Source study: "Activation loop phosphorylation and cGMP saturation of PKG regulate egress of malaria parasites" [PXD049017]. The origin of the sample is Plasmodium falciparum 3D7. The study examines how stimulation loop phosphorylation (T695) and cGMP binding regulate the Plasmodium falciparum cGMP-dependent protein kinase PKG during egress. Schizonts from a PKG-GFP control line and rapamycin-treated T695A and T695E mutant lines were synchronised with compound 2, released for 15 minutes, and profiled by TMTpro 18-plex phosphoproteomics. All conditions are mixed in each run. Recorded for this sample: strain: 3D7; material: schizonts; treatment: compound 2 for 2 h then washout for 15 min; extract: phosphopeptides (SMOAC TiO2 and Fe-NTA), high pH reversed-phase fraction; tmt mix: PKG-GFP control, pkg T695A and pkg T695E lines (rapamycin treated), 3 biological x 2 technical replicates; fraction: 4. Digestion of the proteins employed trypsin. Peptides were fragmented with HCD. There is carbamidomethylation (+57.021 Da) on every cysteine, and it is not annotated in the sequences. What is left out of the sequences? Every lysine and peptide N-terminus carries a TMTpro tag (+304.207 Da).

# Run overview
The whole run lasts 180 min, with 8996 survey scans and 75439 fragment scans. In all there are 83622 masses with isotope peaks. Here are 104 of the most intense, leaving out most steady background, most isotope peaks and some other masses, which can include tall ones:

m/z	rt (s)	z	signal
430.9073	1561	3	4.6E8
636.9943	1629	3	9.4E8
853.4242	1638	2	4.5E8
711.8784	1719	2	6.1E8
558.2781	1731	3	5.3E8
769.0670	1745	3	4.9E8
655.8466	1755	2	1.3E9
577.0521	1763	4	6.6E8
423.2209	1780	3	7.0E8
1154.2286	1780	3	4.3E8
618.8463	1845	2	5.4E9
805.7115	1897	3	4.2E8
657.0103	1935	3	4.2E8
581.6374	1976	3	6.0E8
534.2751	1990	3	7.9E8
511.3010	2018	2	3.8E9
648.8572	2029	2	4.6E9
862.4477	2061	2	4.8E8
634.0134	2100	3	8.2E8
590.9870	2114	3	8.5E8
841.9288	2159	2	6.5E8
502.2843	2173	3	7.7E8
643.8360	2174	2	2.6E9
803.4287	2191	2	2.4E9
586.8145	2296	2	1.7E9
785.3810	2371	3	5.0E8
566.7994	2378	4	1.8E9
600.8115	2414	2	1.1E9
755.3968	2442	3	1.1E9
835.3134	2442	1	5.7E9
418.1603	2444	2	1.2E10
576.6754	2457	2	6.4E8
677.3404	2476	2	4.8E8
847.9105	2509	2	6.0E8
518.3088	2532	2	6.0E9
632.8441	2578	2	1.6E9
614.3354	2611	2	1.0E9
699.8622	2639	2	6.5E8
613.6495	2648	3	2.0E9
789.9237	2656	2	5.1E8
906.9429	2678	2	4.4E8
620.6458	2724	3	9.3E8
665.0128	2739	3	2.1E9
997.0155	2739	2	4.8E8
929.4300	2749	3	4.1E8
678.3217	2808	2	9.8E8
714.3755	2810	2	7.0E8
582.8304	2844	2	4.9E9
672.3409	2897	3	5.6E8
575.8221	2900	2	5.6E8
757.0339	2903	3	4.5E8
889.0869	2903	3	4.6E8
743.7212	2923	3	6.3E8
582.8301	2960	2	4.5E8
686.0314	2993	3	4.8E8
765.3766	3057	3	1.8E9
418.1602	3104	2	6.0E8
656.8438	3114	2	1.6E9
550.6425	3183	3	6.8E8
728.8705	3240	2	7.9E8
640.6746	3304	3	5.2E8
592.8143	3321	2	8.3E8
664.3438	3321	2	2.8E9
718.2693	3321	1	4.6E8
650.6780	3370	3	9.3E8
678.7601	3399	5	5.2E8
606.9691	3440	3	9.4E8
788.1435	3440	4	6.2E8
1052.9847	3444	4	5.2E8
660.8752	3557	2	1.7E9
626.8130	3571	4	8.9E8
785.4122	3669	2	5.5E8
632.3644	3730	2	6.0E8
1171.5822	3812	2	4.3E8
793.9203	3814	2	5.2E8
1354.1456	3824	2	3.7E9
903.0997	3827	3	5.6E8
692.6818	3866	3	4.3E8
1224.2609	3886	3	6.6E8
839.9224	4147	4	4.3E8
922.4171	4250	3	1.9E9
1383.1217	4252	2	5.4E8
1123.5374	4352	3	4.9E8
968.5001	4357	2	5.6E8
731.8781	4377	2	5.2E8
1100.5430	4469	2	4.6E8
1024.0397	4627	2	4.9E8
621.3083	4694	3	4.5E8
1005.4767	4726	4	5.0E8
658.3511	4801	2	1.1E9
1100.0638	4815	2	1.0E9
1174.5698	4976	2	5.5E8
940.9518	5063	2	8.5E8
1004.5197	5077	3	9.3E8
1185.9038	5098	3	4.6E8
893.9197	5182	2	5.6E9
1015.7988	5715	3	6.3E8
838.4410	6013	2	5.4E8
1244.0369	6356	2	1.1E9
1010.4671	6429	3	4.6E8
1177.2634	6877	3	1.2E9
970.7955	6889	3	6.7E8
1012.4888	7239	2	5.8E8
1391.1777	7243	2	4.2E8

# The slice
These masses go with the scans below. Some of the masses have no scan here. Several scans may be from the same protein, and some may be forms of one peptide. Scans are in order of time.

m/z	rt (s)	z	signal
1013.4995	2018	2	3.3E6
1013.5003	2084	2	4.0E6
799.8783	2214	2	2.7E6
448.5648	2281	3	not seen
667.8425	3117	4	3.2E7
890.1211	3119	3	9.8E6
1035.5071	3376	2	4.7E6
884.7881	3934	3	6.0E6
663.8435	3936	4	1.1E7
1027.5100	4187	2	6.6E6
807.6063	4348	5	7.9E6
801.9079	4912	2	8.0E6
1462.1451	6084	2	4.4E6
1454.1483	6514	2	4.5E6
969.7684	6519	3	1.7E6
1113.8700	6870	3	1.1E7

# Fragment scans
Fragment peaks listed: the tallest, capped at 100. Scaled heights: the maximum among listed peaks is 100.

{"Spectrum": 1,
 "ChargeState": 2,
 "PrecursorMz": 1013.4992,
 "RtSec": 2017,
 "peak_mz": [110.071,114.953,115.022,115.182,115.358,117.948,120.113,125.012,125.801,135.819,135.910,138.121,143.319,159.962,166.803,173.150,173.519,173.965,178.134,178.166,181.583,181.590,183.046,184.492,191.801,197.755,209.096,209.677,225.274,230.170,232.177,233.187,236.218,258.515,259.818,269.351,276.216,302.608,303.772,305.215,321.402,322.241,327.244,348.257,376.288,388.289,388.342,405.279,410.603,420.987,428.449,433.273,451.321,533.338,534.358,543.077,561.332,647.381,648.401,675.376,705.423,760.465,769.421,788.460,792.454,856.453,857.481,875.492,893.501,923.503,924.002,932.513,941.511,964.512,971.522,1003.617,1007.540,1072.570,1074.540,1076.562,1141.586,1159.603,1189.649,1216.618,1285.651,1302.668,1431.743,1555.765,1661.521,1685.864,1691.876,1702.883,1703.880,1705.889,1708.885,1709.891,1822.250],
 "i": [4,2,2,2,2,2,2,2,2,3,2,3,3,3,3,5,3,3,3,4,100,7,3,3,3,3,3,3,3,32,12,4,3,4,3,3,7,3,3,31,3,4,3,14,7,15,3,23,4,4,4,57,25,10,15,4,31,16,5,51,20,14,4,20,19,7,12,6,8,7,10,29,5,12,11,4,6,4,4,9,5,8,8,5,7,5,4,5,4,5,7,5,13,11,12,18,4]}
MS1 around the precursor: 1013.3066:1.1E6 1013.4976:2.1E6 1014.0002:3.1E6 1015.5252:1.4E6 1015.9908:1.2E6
Ion assignments: y1 +K (451.321), y4 +GNM[Oxidation] (769.421), y5 +S (856.453), b1 +Q (433.273), b2 +Q (561.332), b3 +N (675.376), b4 +I (788.460), b5 +S (875.492), y2-CH4SO (534.358), y3-CH4SO (648.401), y4-CH4SO (705.423), y5-CH4SO (792.454), b5-H2O (857.481), b6-H2O (971.522), b7-H3PO4 (1072.570), b8-H3PO4 (1159.603), b9-H3PO4 (1216.618), a1 (405.279), a2 (533.338), a3 (647.381), a4 (760.465), prec-H3PO4++ (964.512), tag ion (305.215)
Call: QQNISNT[Phospho]SGNM[Oxidation]K (moderate, 75%) or QQNIS[Phospho]NTSGNM[Oxidation]K (very weak, 20%)
The fragments leave the site open.

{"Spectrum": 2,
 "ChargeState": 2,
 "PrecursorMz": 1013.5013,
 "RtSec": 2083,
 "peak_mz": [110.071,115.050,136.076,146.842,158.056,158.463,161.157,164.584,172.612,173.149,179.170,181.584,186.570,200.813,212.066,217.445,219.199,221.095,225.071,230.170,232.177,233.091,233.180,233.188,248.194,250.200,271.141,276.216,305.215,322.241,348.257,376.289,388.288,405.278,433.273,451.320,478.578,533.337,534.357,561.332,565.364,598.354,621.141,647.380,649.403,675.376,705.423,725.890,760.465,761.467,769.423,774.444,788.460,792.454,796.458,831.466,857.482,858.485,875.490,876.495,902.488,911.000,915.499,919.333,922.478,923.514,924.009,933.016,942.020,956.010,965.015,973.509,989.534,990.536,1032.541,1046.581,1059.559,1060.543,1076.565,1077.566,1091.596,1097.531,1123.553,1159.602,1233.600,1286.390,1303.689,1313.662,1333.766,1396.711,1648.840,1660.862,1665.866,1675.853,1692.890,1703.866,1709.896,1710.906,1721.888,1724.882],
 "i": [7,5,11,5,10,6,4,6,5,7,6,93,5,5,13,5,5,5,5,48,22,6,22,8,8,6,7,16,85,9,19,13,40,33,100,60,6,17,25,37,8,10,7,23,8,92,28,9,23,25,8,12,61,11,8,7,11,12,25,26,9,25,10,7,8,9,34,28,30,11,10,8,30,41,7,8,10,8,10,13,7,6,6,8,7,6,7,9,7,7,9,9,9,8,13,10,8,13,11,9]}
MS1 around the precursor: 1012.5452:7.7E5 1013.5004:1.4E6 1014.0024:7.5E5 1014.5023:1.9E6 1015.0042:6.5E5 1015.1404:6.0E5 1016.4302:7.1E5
Ion assignments: y1 +K (451.320), y2 +M[Oxidation] (598.354), y4 +GN (769.423), b1 +Q (433.273), b2 +Q (561.332), b3 +N (675.376), b4 +I (788.460), b5 +S (875.490), b6 +N (989.534), y2-CH4SO (534.357), y4-CH4SO (705.423), b5-H2O (857.482), b8-H3PO4 (1159.602), a1 (405.278), a2 (533.337), a3 (647.380), a4 (760.465), tag ion (305.215), b5-H2O isotope (858.485), b5 isotope (876.495)
Call: QQNISNTS[Phospho]GNM[Oxidation]K (moderate, 70%) or QQNISNT[Phospho]SGNM[Oxidation]K (very weak, 30%)
The fragments leave the site open.

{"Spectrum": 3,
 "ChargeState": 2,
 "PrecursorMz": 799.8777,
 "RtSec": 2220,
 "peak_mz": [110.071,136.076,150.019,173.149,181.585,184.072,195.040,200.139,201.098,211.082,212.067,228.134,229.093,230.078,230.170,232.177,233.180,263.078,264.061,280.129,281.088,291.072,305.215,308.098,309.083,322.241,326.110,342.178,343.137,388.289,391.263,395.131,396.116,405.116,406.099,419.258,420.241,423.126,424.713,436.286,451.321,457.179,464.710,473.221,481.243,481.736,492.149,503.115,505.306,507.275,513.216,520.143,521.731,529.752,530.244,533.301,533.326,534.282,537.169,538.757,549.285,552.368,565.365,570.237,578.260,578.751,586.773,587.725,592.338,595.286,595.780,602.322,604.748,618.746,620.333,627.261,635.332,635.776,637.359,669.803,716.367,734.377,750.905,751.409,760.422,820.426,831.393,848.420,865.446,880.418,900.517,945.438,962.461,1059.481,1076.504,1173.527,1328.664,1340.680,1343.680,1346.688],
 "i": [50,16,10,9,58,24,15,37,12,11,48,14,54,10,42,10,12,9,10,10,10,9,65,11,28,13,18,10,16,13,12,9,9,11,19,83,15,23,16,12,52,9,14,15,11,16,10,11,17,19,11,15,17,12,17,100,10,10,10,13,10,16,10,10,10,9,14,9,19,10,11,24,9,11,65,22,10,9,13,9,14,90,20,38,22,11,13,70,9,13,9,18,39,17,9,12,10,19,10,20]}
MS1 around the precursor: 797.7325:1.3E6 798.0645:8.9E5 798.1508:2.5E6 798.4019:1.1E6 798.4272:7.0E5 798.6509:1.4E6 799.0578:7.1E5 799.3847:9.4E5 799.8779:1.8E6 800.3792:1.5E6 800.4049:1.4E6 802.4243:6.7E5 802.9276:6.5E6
Ion assignments: b1 +N (419.258), b2 +N (533.301), b3 +S (620.333), b4 +N (734.377), b5 +N (848.420), b6 +N (962.461), b7 +N (1076.504), b3-H2O (602.322), b4-H2O (716.367), b5-NH3 (831.393), b6-NH3 (945.438), b7-NH3 (1059.481), b8-NH3 (1173.527), a1 (391.263), a2 (505.306), a3 (592.338), a5 (820.426), internal NNI (342.178), internal NNN (343.137), internal NNNN (457.179), imm(Y) (136.076), tag ion (305.215)
Call: NNSNNNNNNIY (strong, 90%)

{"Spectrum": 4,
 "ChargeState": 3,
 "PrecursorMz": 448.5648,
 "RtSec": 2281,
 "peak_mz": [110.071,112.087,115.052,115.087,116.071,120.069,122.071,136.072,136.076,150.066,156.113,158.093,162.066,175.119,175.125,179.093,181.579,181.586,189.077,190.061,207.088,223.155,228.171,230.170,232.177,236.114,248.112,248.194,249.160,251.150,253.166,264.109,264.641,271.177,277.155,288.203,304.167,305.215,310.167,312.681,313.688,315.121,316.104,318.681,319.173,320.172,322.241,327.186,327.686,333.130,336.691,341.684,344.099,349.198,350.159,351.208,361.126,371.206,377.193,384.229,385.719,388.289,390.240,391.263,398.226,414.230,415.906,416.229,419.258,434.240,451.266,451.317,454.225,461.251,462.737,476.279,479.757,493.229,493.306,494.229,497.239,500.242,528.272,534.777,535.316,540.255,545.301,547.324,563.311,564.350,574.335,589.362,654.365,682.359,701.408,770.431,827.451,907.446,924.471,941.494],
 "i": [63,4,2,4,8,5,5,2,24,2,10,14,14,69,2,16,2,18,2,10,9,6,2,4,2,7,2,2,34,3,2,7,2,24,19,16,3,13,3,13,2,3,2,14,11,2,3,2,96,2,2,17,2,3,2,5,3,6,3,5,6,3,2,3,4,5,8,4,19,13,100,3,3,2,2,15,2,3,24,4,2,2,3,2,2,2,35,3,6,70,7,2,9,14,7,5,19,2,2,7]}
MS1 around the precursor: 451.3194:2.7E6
Ion assignments: y1 +R (175.119), y2 +L (288.203), y3 +Y (451.266), y4 +I (564.350), y5 +H (701.408), y5++ (351.208), b1 +N (419.258), b2 +G (476.279), y1-NH3 (158.093), y2-NH3 (271.177), y3-NH3 (434.240), y4-NH3 (547.324), y6-H3PO4 (770.431), y6-H3PO4++ (385.719), y7-H3PO4 (827.451), y7-H3PO4++ (414.230), b3-H3PO4 (545.301), b4-H3PO4 (682.359), b4-H3PO4++ (341.684), b5-H3PO4++ (398.226), b6-H3PO4++ (479.757), a1 (391.263), prec-H3PO4+++ (415.906), internal HI-CO (223.155), internal IY-CO (249.160), internal HI (251.150), internal IY (277.155), internal IYL (390.240), imm(H) (110.071), imm(R-NH3) (112.087), imm(Y) (136.076), tag ion (305.215)
Call: NGS[Phospho]HIYLR (very strong, 99%)

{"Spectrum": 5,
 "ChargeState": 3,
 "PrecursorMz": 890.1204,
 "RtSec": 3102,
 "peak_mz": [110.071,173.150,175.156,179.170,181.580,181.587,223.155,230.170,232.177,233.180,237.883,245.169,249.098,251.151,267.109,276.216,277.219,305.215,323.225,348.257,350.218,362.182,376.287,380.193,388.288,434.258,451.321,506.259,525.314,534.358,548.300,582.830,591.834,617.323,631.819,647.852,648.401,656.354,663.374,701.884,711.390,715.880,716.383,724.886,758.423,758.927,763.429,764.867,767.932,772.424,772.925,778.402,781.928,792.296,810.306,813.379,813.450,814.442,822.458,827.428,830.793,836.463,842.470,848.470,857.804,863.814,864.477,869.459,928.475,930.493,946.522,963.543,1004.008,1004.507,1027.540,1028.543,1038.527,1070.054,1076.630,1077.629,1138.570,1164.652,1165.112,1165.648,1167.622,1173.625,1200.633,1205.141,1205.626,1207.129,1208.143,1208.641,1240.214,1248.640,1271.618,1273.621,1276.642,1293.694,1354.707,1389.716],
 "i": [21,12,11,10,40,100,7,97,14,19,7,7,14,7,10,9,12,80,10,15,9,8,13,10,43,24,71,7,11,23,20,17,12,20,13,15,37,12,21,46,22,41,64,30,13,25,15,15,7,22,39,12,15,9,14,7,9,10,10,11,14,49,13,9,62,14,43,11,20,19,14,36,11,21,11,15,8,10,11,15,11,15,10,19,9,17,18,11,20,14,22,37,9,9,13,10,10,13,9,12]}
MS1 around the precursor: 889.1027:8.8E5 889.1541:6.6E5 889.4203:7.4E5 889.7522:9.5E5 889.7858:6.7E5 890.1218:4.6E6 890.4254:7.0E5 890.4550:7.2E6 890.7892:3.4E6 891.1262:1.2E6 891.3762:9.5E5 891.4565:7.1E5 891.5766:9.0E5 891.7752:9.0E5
Ion assignments: y1 +K (451.321), y4 +DNM[Oxidation] (827.428), y5 +T (928.475), y6 +V (1027.540), b1 +E (434.258), b2 +N (548.300), b5++ +S[Phospho]KD (631.819), b7++ +EH (764.867), y2-CH4SO (534.358), y3-CH4SO (648.401), y4-CH4SO (763.429), y5-CH4SO (864.477), y6-CH4SO (963.543), y7-CH4SO (1076.630), b3-H3PO4 (617.323), b4-H3PO4++ (525.314), b5-H3PO4 (1164.652), b5-H3PO4++ (582.830), b6-H3PO4 (1293.694), b7-H3PO4++ (715.880), b8-H3PO4++ (772.424), imm(H) (110.071), tag ion (305.215), b7-H3PO4++ isotope (716.383), b8-H3PO4++ isotope (772.925), b5-H3PO4 isotope (1165.648)
Call: ENS[Phospho]KDEHIVTDNM[Oxidation]K (very strong, 99%)

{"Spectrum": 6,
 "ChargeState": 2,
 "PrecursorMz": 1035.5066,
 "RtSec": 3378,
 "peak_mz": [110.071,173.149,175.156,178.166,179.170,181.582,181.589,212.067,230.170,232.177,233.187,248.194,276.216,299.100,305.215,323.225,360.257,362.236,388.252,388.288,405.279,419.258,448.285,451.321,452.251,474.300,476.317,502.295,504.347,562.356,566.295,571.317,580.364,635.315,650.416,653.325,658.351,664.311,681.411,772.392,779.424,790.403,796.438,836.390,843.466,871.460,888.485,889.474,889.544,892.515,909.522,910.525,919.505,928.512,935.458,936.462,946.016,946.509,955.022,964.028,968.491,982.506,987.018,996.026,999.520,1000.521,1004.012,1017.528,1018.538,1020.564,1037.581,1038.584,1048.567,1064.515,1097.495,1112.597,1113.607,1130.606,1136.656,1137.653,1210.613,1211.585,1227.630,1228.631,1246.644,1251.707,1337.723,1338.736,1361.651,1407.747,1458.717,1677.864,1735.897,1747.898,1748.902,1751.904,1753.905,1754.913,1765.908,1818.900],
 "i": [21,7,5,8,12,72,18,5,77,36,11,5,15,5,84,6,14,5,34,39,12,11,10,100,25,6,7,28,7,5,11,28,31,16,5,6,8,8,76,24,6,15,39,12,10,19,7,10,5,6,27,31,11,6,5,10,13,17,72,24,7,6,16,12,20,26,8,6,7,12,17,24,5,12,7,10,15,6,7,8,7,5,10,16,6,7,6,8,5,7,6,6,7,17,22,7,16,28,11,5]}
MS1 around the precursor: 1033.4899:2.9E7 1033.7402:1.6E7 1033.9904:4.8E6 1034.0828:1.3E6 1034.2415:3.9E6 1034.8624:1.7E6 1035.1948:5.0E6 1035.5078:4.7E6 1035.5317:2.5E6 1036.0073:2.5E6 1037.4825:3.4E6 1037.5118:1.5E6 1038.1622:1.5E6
Ion assignments: y1 +K (451.321), y2 +E (580.364), y3 +T (681.411), y4 +D (796.438), y5 +I (909.522), y6 +Q (1037.581), y7 +V (1136.656), y9 +SN (1337.723), b1 +M[Oxidation] (452.251), b2 +N (566.295), y2-H2O (562.356), y6-NH3 (1020.564), b2-CH4SO (502.295), b3-H3PO4 (635.315), b5-H3PO4 (836.390), b6-H3PO4 (935.458), b7-CH4SO (1097.495), tag ion (305.215), y5 isotope (910.525), y7 isotope (1137.653), y9 isotope (1338.736)
Call: M[Oxidation]NS[Phospho]SNVQIDTEK (moderate, 70%) or M[Oxidation]NSS[Phospho]NVQIDTEK (very weak, 25%)
The fragments leave the site open.

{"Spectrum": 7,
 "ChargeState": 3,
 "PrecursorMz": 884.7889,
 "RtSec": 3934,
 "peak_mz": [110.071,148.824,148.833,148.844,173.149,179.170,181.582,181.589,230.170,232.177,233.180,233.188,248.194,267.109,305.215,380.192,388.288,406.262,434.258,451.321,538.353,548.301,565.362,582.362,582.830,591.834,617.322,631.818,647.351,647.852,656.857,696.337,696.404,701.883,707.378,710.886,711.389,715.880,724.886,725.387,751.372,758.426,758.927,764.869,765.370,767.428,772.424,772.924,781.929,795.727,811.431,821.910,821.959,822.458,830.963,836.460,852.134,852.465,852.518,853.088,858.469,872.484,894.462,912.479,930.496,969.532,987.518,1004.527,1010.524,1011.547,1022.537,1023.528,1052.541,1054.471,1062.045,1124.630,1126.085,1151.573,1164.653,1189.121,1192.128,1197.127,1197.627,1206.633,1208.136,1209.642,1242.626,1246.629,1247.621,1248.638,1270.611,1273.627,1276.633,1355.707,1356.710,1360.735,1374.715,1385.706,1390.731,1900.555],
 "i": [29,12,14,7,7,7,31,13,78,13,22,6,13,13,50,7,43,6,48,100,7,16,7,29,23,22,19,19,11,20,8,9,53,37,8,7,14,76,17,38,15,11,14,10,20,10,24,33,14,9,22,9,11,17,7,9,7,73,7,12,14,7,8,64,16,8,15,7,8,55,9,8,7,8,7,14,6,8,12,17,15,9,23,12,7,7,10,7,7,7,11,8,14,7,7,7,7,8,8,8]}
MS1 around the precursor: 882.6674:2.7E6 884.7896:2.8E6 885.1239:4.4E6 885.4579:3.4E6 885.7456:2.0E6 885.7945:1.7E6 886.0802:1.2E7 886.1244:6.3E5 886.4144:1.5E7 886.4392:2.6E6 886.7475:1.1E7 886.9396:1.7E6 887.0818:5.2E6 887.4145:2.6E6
Compared with scan 5, this peptide measures about 15.99 Da lighter. The peaks in common include that scan's b1, b2, b5++, b7++ and y1. Moved by the same mass: scan 5's y4 to 811.431, y5 to 912.479, y6 to 1011.547.
Ion assignments: y1 +K (451.321), y2 +M (582.362), y3 +N (696.404), y4 +D (811.431), y5 +T (912.479), y6 +V (1011.547), y7 +I (1124.630), y9 +EH (1390.731), y11++ +KD (969.532), b1 +E (434.258), b2 +N (548.301), b5++ +S[Phospho]KD (631.818), b6++ +E (696.337), b7++ +H (764.869), y5-H2O (894.462), b3-H3PO4 (617.322), b5-H3PO4 (1164.653), b5-H3PO4++ (582.830), b6-H3PO4++ (647.351), b7-H3PO4++ (715.880), b8-H3PO4++ (772.424), b9-H3PO4++ (821.959), b10-H3PO4++ (872.484), b13-H3PO4++ (1052.541), a1 (406.262), prec-H3PO4+++ (852.134), internal EHI (380.192), imm(H) (110.071), tag ion (305.215), b8-H3PO4++ isotope (772.924), b9-H3PO4++ isotope (822.458)
Call: ENS[Phospho]KDEHIVTDNMK (very strong, 99%)

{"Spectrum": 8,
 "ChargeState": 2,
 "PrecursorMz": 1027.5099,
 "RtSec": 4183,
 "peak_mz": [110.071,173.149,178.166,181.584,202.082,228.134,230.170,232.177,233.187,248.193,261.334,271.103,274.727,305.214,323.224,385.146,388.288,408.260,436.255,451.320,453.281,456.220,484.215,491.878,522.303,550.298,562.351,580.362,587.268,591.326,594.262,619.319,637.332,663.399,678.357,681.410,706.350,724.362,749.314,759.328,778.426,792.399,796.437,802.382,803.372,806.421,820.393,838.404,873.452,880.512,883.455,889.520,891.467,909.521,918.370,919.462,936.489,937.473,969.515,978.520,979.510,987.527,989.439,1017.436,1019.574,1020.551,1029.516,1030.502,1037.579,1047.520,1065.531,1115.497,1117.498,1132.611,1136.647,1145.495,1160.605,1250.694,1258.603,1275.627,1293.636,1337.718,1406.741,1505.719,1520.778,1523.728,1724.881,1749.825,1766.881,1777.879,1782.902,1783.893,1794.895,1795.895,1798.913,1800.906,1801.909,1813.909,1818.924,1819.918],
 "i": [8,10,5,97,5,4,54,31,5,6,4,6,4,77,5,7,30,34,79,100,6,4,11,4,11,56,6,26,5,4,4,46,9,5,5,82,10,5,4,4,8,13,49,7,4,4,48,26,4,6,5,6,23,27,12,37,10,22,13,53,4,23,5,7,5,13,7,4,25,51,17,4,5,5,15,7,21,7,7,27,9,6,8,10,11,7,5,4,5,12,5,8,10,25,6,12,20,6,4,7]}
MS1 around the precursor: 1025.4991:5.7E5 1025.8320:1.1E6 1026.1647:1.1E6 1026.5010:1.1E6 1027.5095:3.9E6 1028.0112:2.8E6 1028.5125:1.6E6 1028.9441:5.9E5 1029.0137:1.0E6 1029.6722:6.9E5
Ion assignments: y1 +K (451.320), y2 +E (580.362), y3 +T (681.410), y4 +D (796.437), y5 +I (909.521), y6 +Q (1037.579), y7 +V (1136.647), y8 +N (1250.694), y9 +S (1337.718), b1 +M (436.255), b2 +N (550.298), b5 +S[Phospho]SN (918.370), b6 +V (1017.436), b7 +Q (1145.495), y2-H2O (562.351), y3-H2O (663.399), y4-H2O (778.426), y6-H2O (1019.574), y6-NH3 (1020.551), y10-H3PO4 (1406.741), y11-H3PO4 (1520.778), b3-H3PO4 (619.319), b4-H3PO4 (706.350), b5-H3PO4 (820.393), b6-H3PO4 (919.462), b7-H3PO4 (1047.520), b8-H3PO4 (1160.605), b9-H3PO4 (1275.627), b11-H3PO4 (1505.719), a1 (408.260), a2 (522.303), a6 (989.439), a7 (1117.498), prec-H3PO4++ (978.520), internal SN (202.082), internal VQ (228.134), tag ion (305.214)
Call: MNS[Phospho]SNVQIDTEK (weak, 60%) or MNSS[Phospho]NVQIDTEK (weak, 40%)
The fragments leave the site open.

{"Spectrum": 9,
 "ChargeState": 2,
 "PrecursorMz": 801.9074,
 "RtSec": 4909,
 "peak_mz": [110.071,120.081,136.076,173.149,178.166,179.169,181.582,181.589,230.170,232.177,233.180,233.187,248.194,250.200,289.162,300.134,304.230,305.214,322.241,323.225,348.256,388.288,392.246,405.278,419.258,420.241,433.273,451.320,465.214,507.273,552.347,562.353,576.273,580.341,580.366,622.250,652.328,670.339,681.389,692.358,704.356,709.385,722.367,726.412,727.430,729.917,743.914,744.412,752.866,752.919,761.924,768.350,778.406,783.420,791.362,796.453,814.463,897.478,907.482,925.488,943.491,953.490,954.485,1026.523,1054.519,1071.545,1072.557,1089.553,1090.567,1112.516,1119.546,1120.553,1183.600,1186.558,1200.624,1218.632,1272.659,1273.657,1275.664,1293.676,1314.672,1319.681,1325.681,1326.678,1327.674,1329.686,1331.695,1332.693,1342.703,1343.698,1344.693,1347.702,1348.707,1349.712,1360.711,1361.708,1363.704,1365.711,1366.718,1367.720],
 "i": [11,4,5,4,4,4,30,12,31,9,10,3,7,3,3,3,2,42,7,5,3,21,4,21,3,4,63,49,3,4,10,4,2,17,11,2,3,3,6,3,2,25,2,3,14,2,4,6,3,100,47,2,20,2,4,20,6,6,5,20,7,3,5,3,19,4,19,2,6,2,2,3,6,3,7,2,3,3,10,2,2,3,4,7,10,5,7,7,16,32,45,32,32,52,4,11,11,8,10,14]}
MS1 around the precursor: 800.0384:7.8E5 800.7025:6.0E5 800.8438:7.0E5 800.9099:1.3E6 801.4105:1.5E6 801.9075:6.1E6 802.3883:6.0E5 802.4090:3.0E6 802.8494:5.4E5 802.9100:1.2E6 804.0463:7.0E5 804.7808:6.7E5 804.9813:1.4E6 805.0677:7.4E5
Ion assignments: y1 +K (451.320), y2 +E (580.366), y3 +F (727.430), b1 +Q (433.273), b2 +F (580.341), b3 +E (709.385), y2-H2O (562.353), y4-H3PO4 (796.453), y6-H3PO4 (1072.557), b3-NH3 (692.358), b4-H3PO4 (778.406), b6-H3PO4 (1054.519), a1 (405.278), a2 (552.347), a3 (681.389), prec-H3PO4++ (752.919), imm(F) (120.081), tag ion (305.214)
Call: QFES[Phospho]FEK (very strong, 99%)

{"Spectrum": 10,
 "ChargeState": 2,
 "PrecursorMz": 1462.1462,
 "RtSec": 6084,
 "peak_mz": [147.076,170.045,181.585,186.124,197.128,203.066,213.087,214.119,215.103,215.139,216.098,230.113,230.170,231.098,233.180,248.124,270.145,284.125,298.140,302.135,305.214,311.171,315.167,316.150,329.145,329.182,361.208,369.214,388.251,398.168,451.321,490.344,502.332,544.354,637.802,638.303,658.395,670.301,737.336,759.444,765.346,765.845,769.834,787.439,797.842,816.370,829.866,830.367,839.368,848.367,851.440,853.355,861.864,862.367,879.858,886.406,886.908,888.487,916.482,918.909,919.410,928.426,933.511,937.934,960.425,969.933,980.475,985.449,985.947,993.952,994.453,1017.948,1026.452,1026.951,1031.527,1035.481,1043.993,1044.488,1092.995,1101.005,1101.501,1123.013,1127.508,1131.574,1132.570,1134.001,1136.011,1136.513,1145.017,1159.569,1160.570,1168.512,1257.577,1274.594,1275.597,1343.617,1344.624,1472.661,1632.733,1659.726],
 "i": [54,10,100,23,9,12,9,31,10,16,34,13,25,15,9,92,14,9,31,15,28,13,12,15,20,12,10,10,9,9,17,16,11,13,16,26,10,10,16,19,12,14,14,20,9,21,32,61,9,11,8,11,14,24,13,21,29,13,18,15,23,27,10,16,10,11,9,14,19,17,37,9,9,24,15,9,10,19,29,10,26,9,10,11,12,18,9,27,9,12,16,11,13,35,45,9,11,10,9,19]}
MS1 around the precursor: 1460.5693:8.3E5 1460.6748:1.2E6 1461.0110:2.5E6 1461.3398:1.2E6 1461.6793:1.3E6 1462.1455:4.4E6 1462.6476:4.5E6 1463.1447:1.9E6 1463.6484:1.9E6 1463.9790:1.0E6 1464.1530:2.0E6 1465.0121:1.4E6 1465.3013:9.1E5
Ion assignments: y1 +Q (147.076), y2 +T (248.124), y3 +I (361.208), b4 (851.440), b5 +E (980.475), y2-H2O (230.113), y2-NH3 (231.098), b2-CH4SO (544.354), b3-CH4SO (658.395), b4-CH4SO (787.439), b5-CH4SO (916.482), b7-CH4SO (1159.569), b8-CH4SO (1274.594), b12-H3PO4++ (861.864), tag ion (305.214), b12-H3PO4++ isotope (862.367), b7-CH4SO isotope (1160.570), b8-CH4SO isotope (1275.597)
Call: M[Oxidation]RNEENEDS[Phospho]EGELTNVDSIITQ (moderate, 65%) or M[Oxidation]RNEENEDSEGELTNVDS[Phospho]IITQ (very weak, 10%) or M[Oxidation]RNEENEDSEGELT[Phospho]NVDSIITQ (very weak, 10%)
The fragments leave the site open.

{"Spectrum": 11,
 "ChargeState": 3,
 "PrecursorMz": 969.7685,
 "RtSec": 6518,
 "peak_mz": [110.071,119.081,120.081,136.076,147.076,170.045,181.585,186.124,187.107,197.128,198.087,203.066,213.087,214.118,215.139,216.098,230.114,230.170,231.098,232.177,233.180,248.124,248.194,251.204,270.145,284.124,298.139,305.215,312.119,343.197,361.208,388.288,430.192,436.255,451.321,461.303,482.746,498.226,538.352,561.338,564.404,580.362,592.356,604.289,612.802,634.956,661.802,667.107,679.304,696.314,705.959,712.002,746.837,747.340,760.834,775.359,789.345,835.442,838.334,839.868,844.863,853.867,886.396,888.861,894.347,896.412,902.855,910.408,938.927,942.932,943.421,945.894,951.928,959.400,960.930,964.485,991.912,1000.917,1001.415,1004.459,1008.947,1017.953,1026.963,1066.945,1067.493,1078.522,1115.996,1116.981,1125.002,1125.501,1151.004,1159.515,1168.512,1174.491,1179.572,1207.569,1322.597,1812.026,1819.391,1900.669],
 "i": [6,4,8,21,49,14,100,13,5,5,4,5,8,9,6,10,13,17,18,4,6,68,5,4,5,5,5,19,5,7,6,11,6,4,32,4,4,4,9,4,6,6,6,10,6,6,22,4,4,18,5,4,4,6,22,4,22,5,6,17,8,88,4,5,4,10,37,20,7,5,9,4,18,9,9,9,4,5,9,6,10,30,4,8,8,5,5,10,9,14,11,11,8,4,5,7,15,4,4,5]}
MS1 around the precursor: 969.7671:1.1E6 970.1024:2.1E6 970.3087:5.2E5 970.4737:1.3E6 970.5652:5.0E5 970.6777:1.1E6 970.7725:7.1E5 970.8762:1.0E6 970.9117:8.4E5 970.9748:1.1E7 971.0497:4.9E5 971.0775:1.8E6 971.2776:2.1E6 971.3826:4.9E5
Ion assignments: y1 +Q (147.076), y2 +T (248.124), y3 +I (361.208), b1 +M (436.255), b2 +R (592.356), b4 +NE (835.442), b5 +E (964.485), b5++ (482.746), b6 +N (1078.522), b7 +E (1207.569), b7++ (604.289), b8 +D (1322.597), b8++ (661.802), b11++ +S[Phospho]EG (838.334), b12++ +E (902.855), b13++ +L (959.400), b15++ +TN (1066.945), y2-H2O (230.114), y2-NH3 (231.098), y3-H2O (343.197), b9-H3PO4++ (696.314), b10-H3PO4++ (760.834), b11-H3PO4++ (789.345), b12-H3PO4++ (853.867), b12-NH3++ (894.347), b13-H3PO4++ (910.408), b14-H3PO4++ (960.930), b14-H2O++ (1000.917), b14-NH3++ (1001.415), b15-H3PO4++ (1017.953), b16-H3PO4++ (1067.493), b17-H3PO4++ (1125.002), b18-H3PO4++ (1168.512), a7 (1179.572), internal NV-CO (186.124), internal LT-H2O (197.128), internal TN-H2O (198.087), internal DS (203.066), internal NV (214.118), internal LT (215.139), internal TN (216.098), internal TNVD (430.192), tag ion (305.215), b17-H3PO4++ isotope (1125.501)
Call: MRNEENEDS[Phospho]EGELTNVDSIITQ (very strong, 99%)

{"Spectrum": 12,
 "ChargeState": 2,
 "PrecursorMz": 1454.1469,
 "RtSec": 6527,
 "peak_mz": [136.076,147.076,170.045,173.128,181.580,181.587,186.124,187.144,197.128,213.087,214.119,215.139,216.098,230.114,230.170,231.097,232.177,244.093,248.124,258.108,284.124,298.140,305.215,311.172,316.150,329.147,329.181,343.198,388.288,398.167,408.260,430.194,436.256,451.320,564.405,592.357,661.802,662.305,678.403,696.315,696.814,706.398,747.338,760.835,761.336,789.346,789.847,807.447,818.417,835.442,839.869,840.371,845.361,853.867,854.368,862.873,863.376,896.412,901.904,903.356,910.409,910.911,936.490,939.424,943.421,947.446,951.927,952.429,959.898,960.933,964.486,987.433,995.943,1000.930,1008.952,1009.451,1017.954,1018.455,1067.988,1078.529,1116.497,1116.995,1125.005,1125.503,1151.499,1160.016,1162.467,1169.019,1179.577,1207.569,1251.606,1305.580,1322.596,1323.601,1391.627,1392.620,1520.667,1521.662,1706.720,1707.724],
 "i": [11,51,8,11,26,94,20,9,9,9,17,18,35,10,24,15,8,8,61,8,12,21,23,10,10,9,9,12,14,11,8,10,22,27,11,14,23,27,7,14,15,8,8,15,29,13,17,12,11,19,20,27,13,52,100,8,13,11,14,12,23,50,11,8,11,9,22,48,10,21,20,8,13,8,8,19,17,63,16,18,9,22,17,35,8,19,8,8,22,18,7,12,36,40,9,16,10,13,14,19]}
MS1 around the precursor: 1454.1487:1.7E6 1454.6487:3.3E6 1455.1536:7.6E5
Same neutral mass as scan 11, in a different charge state and at about the same time. The peaks in common include that scan's b2, b4, b5, b6, b7, b8, y1 and y2.
Ion assignments: y1 +Q (147.076), y2 +T (248.124), b1 +M (436.256), b2 +R (592.357), b3 +N (706.398), b4 +E (835.442), b5 +E (964.486), b6 +N (1078.529), b7 +E (1207.569), b8 +D (1322.596), y2-H2O (230.114), y2-NH3 (231.097), y3-H2O (343.198), b4-NH3 (818.417), b8-NH3 (1305.580), b9-H3PO4 (1391.627), b10-H3PO4 (1520.667), b11-H3PO4++ (789.346), b12-H3PO4 (1706.720), b12-H3PO4++ (853.867), b13-H3PO4++ (910.409), b14-H3PO4++ (960.933), b15-H3PO4++ (1017.954), b17-H3PO4++ (1125.005), a1 (408.260), a3 (678.403), a4 (807.447), a5 (936.490), a7 (1179.577), internal DSI-H2O (298.140), internal LTN-H2O (311.172), internal DSI (316.150), internal NVD (329.147), internal LTN (329.181), internal TNVD (430.194), tag ion (305.215), b11-H3PO4++ isotope (789.847), b12-H3PO4++ isotope (854.368), b17-H3PO4++ isotope (1125.503), b8 isotope (1323.601), b10-H3PO4 isotope (1521.662), b12-H3PO4 isotope (1707.724)
Call: MRNEENEDS[Phospho]EGELTNVDSIITQ (very strong, 99%)

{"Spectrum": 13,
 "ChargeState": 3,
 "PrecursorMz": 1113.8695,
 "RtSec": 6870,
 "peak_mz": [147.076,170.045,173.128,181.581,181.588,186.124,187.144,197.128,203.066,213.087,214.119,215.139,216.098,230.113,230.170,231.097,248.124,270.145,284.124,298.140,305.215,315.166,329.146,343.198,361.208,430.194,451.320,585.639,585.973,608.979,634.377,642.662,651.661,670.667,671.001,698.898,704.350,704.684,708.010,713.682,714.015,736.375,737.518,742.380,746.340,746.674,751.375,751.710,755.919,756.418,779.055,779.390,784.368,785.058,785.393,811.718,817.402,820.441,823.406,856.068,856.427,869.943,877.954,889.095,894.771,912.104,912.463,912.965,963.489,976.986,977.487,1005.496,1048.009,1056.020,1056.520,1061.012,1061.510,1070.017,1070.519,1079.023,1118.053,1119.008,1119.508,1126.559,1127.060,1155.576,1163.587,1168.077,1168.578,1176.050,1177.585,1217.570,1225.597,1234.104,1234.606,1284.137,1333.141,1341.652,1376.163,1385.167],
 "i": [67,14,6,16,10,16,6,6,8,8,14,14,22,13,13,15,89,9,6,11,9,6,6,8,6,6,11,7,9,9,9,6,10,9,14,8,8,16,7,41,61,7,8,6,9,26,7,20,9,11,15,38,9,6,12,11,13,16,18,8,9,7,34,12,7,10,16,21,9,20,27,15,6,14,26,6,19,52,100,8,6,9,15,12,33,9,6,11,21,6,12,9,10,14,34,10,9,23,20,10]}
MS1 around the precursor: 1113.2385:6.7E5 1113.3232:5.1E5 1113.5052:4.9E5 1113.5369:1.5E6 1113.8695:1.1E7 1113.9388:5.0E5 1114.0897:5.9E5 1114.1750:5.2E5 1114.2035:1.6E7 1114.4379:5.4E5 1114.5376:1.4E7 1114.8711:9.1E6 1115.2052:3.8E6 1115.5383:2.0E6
Against scan 11, the neutral mass is about 432.30 Da heavier. The peaks in common include that scan's y1, y2 and y3. Moved by the same mass, divided by the ion's charge: that scan's b5++ to 698.898 (b6++ here), b7++ to 820.441 (b8++ here), b8++ to 877.954 (b9++ here), b12++ to 1119.008 (b13++ here).
Ion assignments: y1 +Q (147.076), y2 +T (248.124), y3 +I (361.208), b1 +K (737.518), b5++ (634.377), b6++ +E (698.898), b7++ +N (755.919), b8++ +E (820.441), b9++ +D (877.954), b13++ (1119.008), y2-H2O (230.113), y2-NH3 (231.097), y3-H2O (343.198), b10-H3PO4++ (912.463), b11-H3PO4++ (976.986), b12-H3PO4++ (1005.496), b13-H3PO4++ (1070.017), b14-H3PO4++ (1126.559), b15-NH3++ (1217.570), b16-H3PO4++ (1234.104), internal TNV (315.166), internal NVD (329.146), internal TNVD (430.194), tag ion (305.215), b7++ isotope (756.418), b10-H3PO4++ isotope (912.965), b11-H3PO4++ isotope (977.487), b13-H3PO4++ isotope (1070.519), b13++ isotope (1119.508), b16-H3PO4++ isotope (1234.606)
Call: KMRNEENEDS[Phospho]EGELTNVDSIITQ (very strong, 99%)

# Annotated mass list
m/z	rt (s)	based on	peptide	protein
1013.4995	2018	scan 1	QQNISNT[Phospho]SGNM[Oxidation]K (site uncertain)	PFE0570w
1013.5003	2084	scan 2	QQNISNTS[Phospho]GNM[Oxidation]K (site uncertain)	PFE0570w
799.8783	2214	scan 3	NNSNNNNNNIY	PFE0570w (or a close relative)
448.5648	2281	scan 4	NGS[Phospho]HIYLR	PFE0570w
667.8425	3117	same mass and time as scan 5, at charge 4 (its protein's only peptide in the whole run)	ENS[Phospho]KDEHIVTDNM[Oxidation]K	tRNA (guanine-N(7)-)-methyltransferase (Q8II90) (rests on one peptide)
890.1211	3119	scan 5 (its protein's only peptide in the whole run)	ENS[Phospho]KDEHIVTDNM[Oxidation]K	tRNA (guanine-N(7)-)-methyltransferase (Q8II90) (rests on one peptide)
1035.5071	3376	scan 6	M[Oxidation]NS[Phospho]SNVQIDTEK (site uncertain)	PFE0570w
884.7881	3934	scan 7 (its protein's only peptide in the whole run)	ENS[Phospho]KDEHIVTDNMK	tRNA (guanine-N(7)-)-methyltransferase (Q8II90) (rests on one peptide)
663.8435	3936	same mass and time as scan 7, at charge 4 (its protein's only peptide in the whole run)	ENS[Phospho]KDEHIVTDNMK	tRNA (guanine-N(7)-)-methyltransferase (Q8II90) (rests on one peptide)
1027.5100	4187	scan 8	MNS[Phospho]SNVQIDTEK (site uncertain)	PFE0570w
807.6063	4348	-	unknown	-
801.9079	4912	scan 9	QFES[Phospho]FEK	PFE0570w
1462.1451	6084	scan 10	M[Oxidation]RNEENEDS[Phospho]EGELTNVDSIITQ (site uncertain)	CRT
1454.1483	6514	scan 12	MRNEENEDS[Phospho]EGELTNVDSIITQ	CRT
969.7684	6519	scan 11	MRNEENEDS[Phospho]EGELTNVDSIITQ	CRT
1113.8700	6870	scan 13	KMRNEENEDS[Phospho]EGELTNVDSIITQ	CRT

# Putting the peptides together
- Scans 1, 2, 3, 4, 6, 8 and 9: 5 peptides of MATH and LRR domain-containing protein PFE0570w (PFE0570w, Q8I3Z1). These scans cover residues 9150-9161, 9178-9185, 9543-9549, 9887-9898 and 10051-10061 of its 10061 residues. 1 of the peptides could also come from a close relative.
- Scans 10, 11, 12 and 13: 2 peptides of Chloroquine resistance transporter (CRT, Q8IBZ9). These scans cover residues 402-424 of its 424 residues.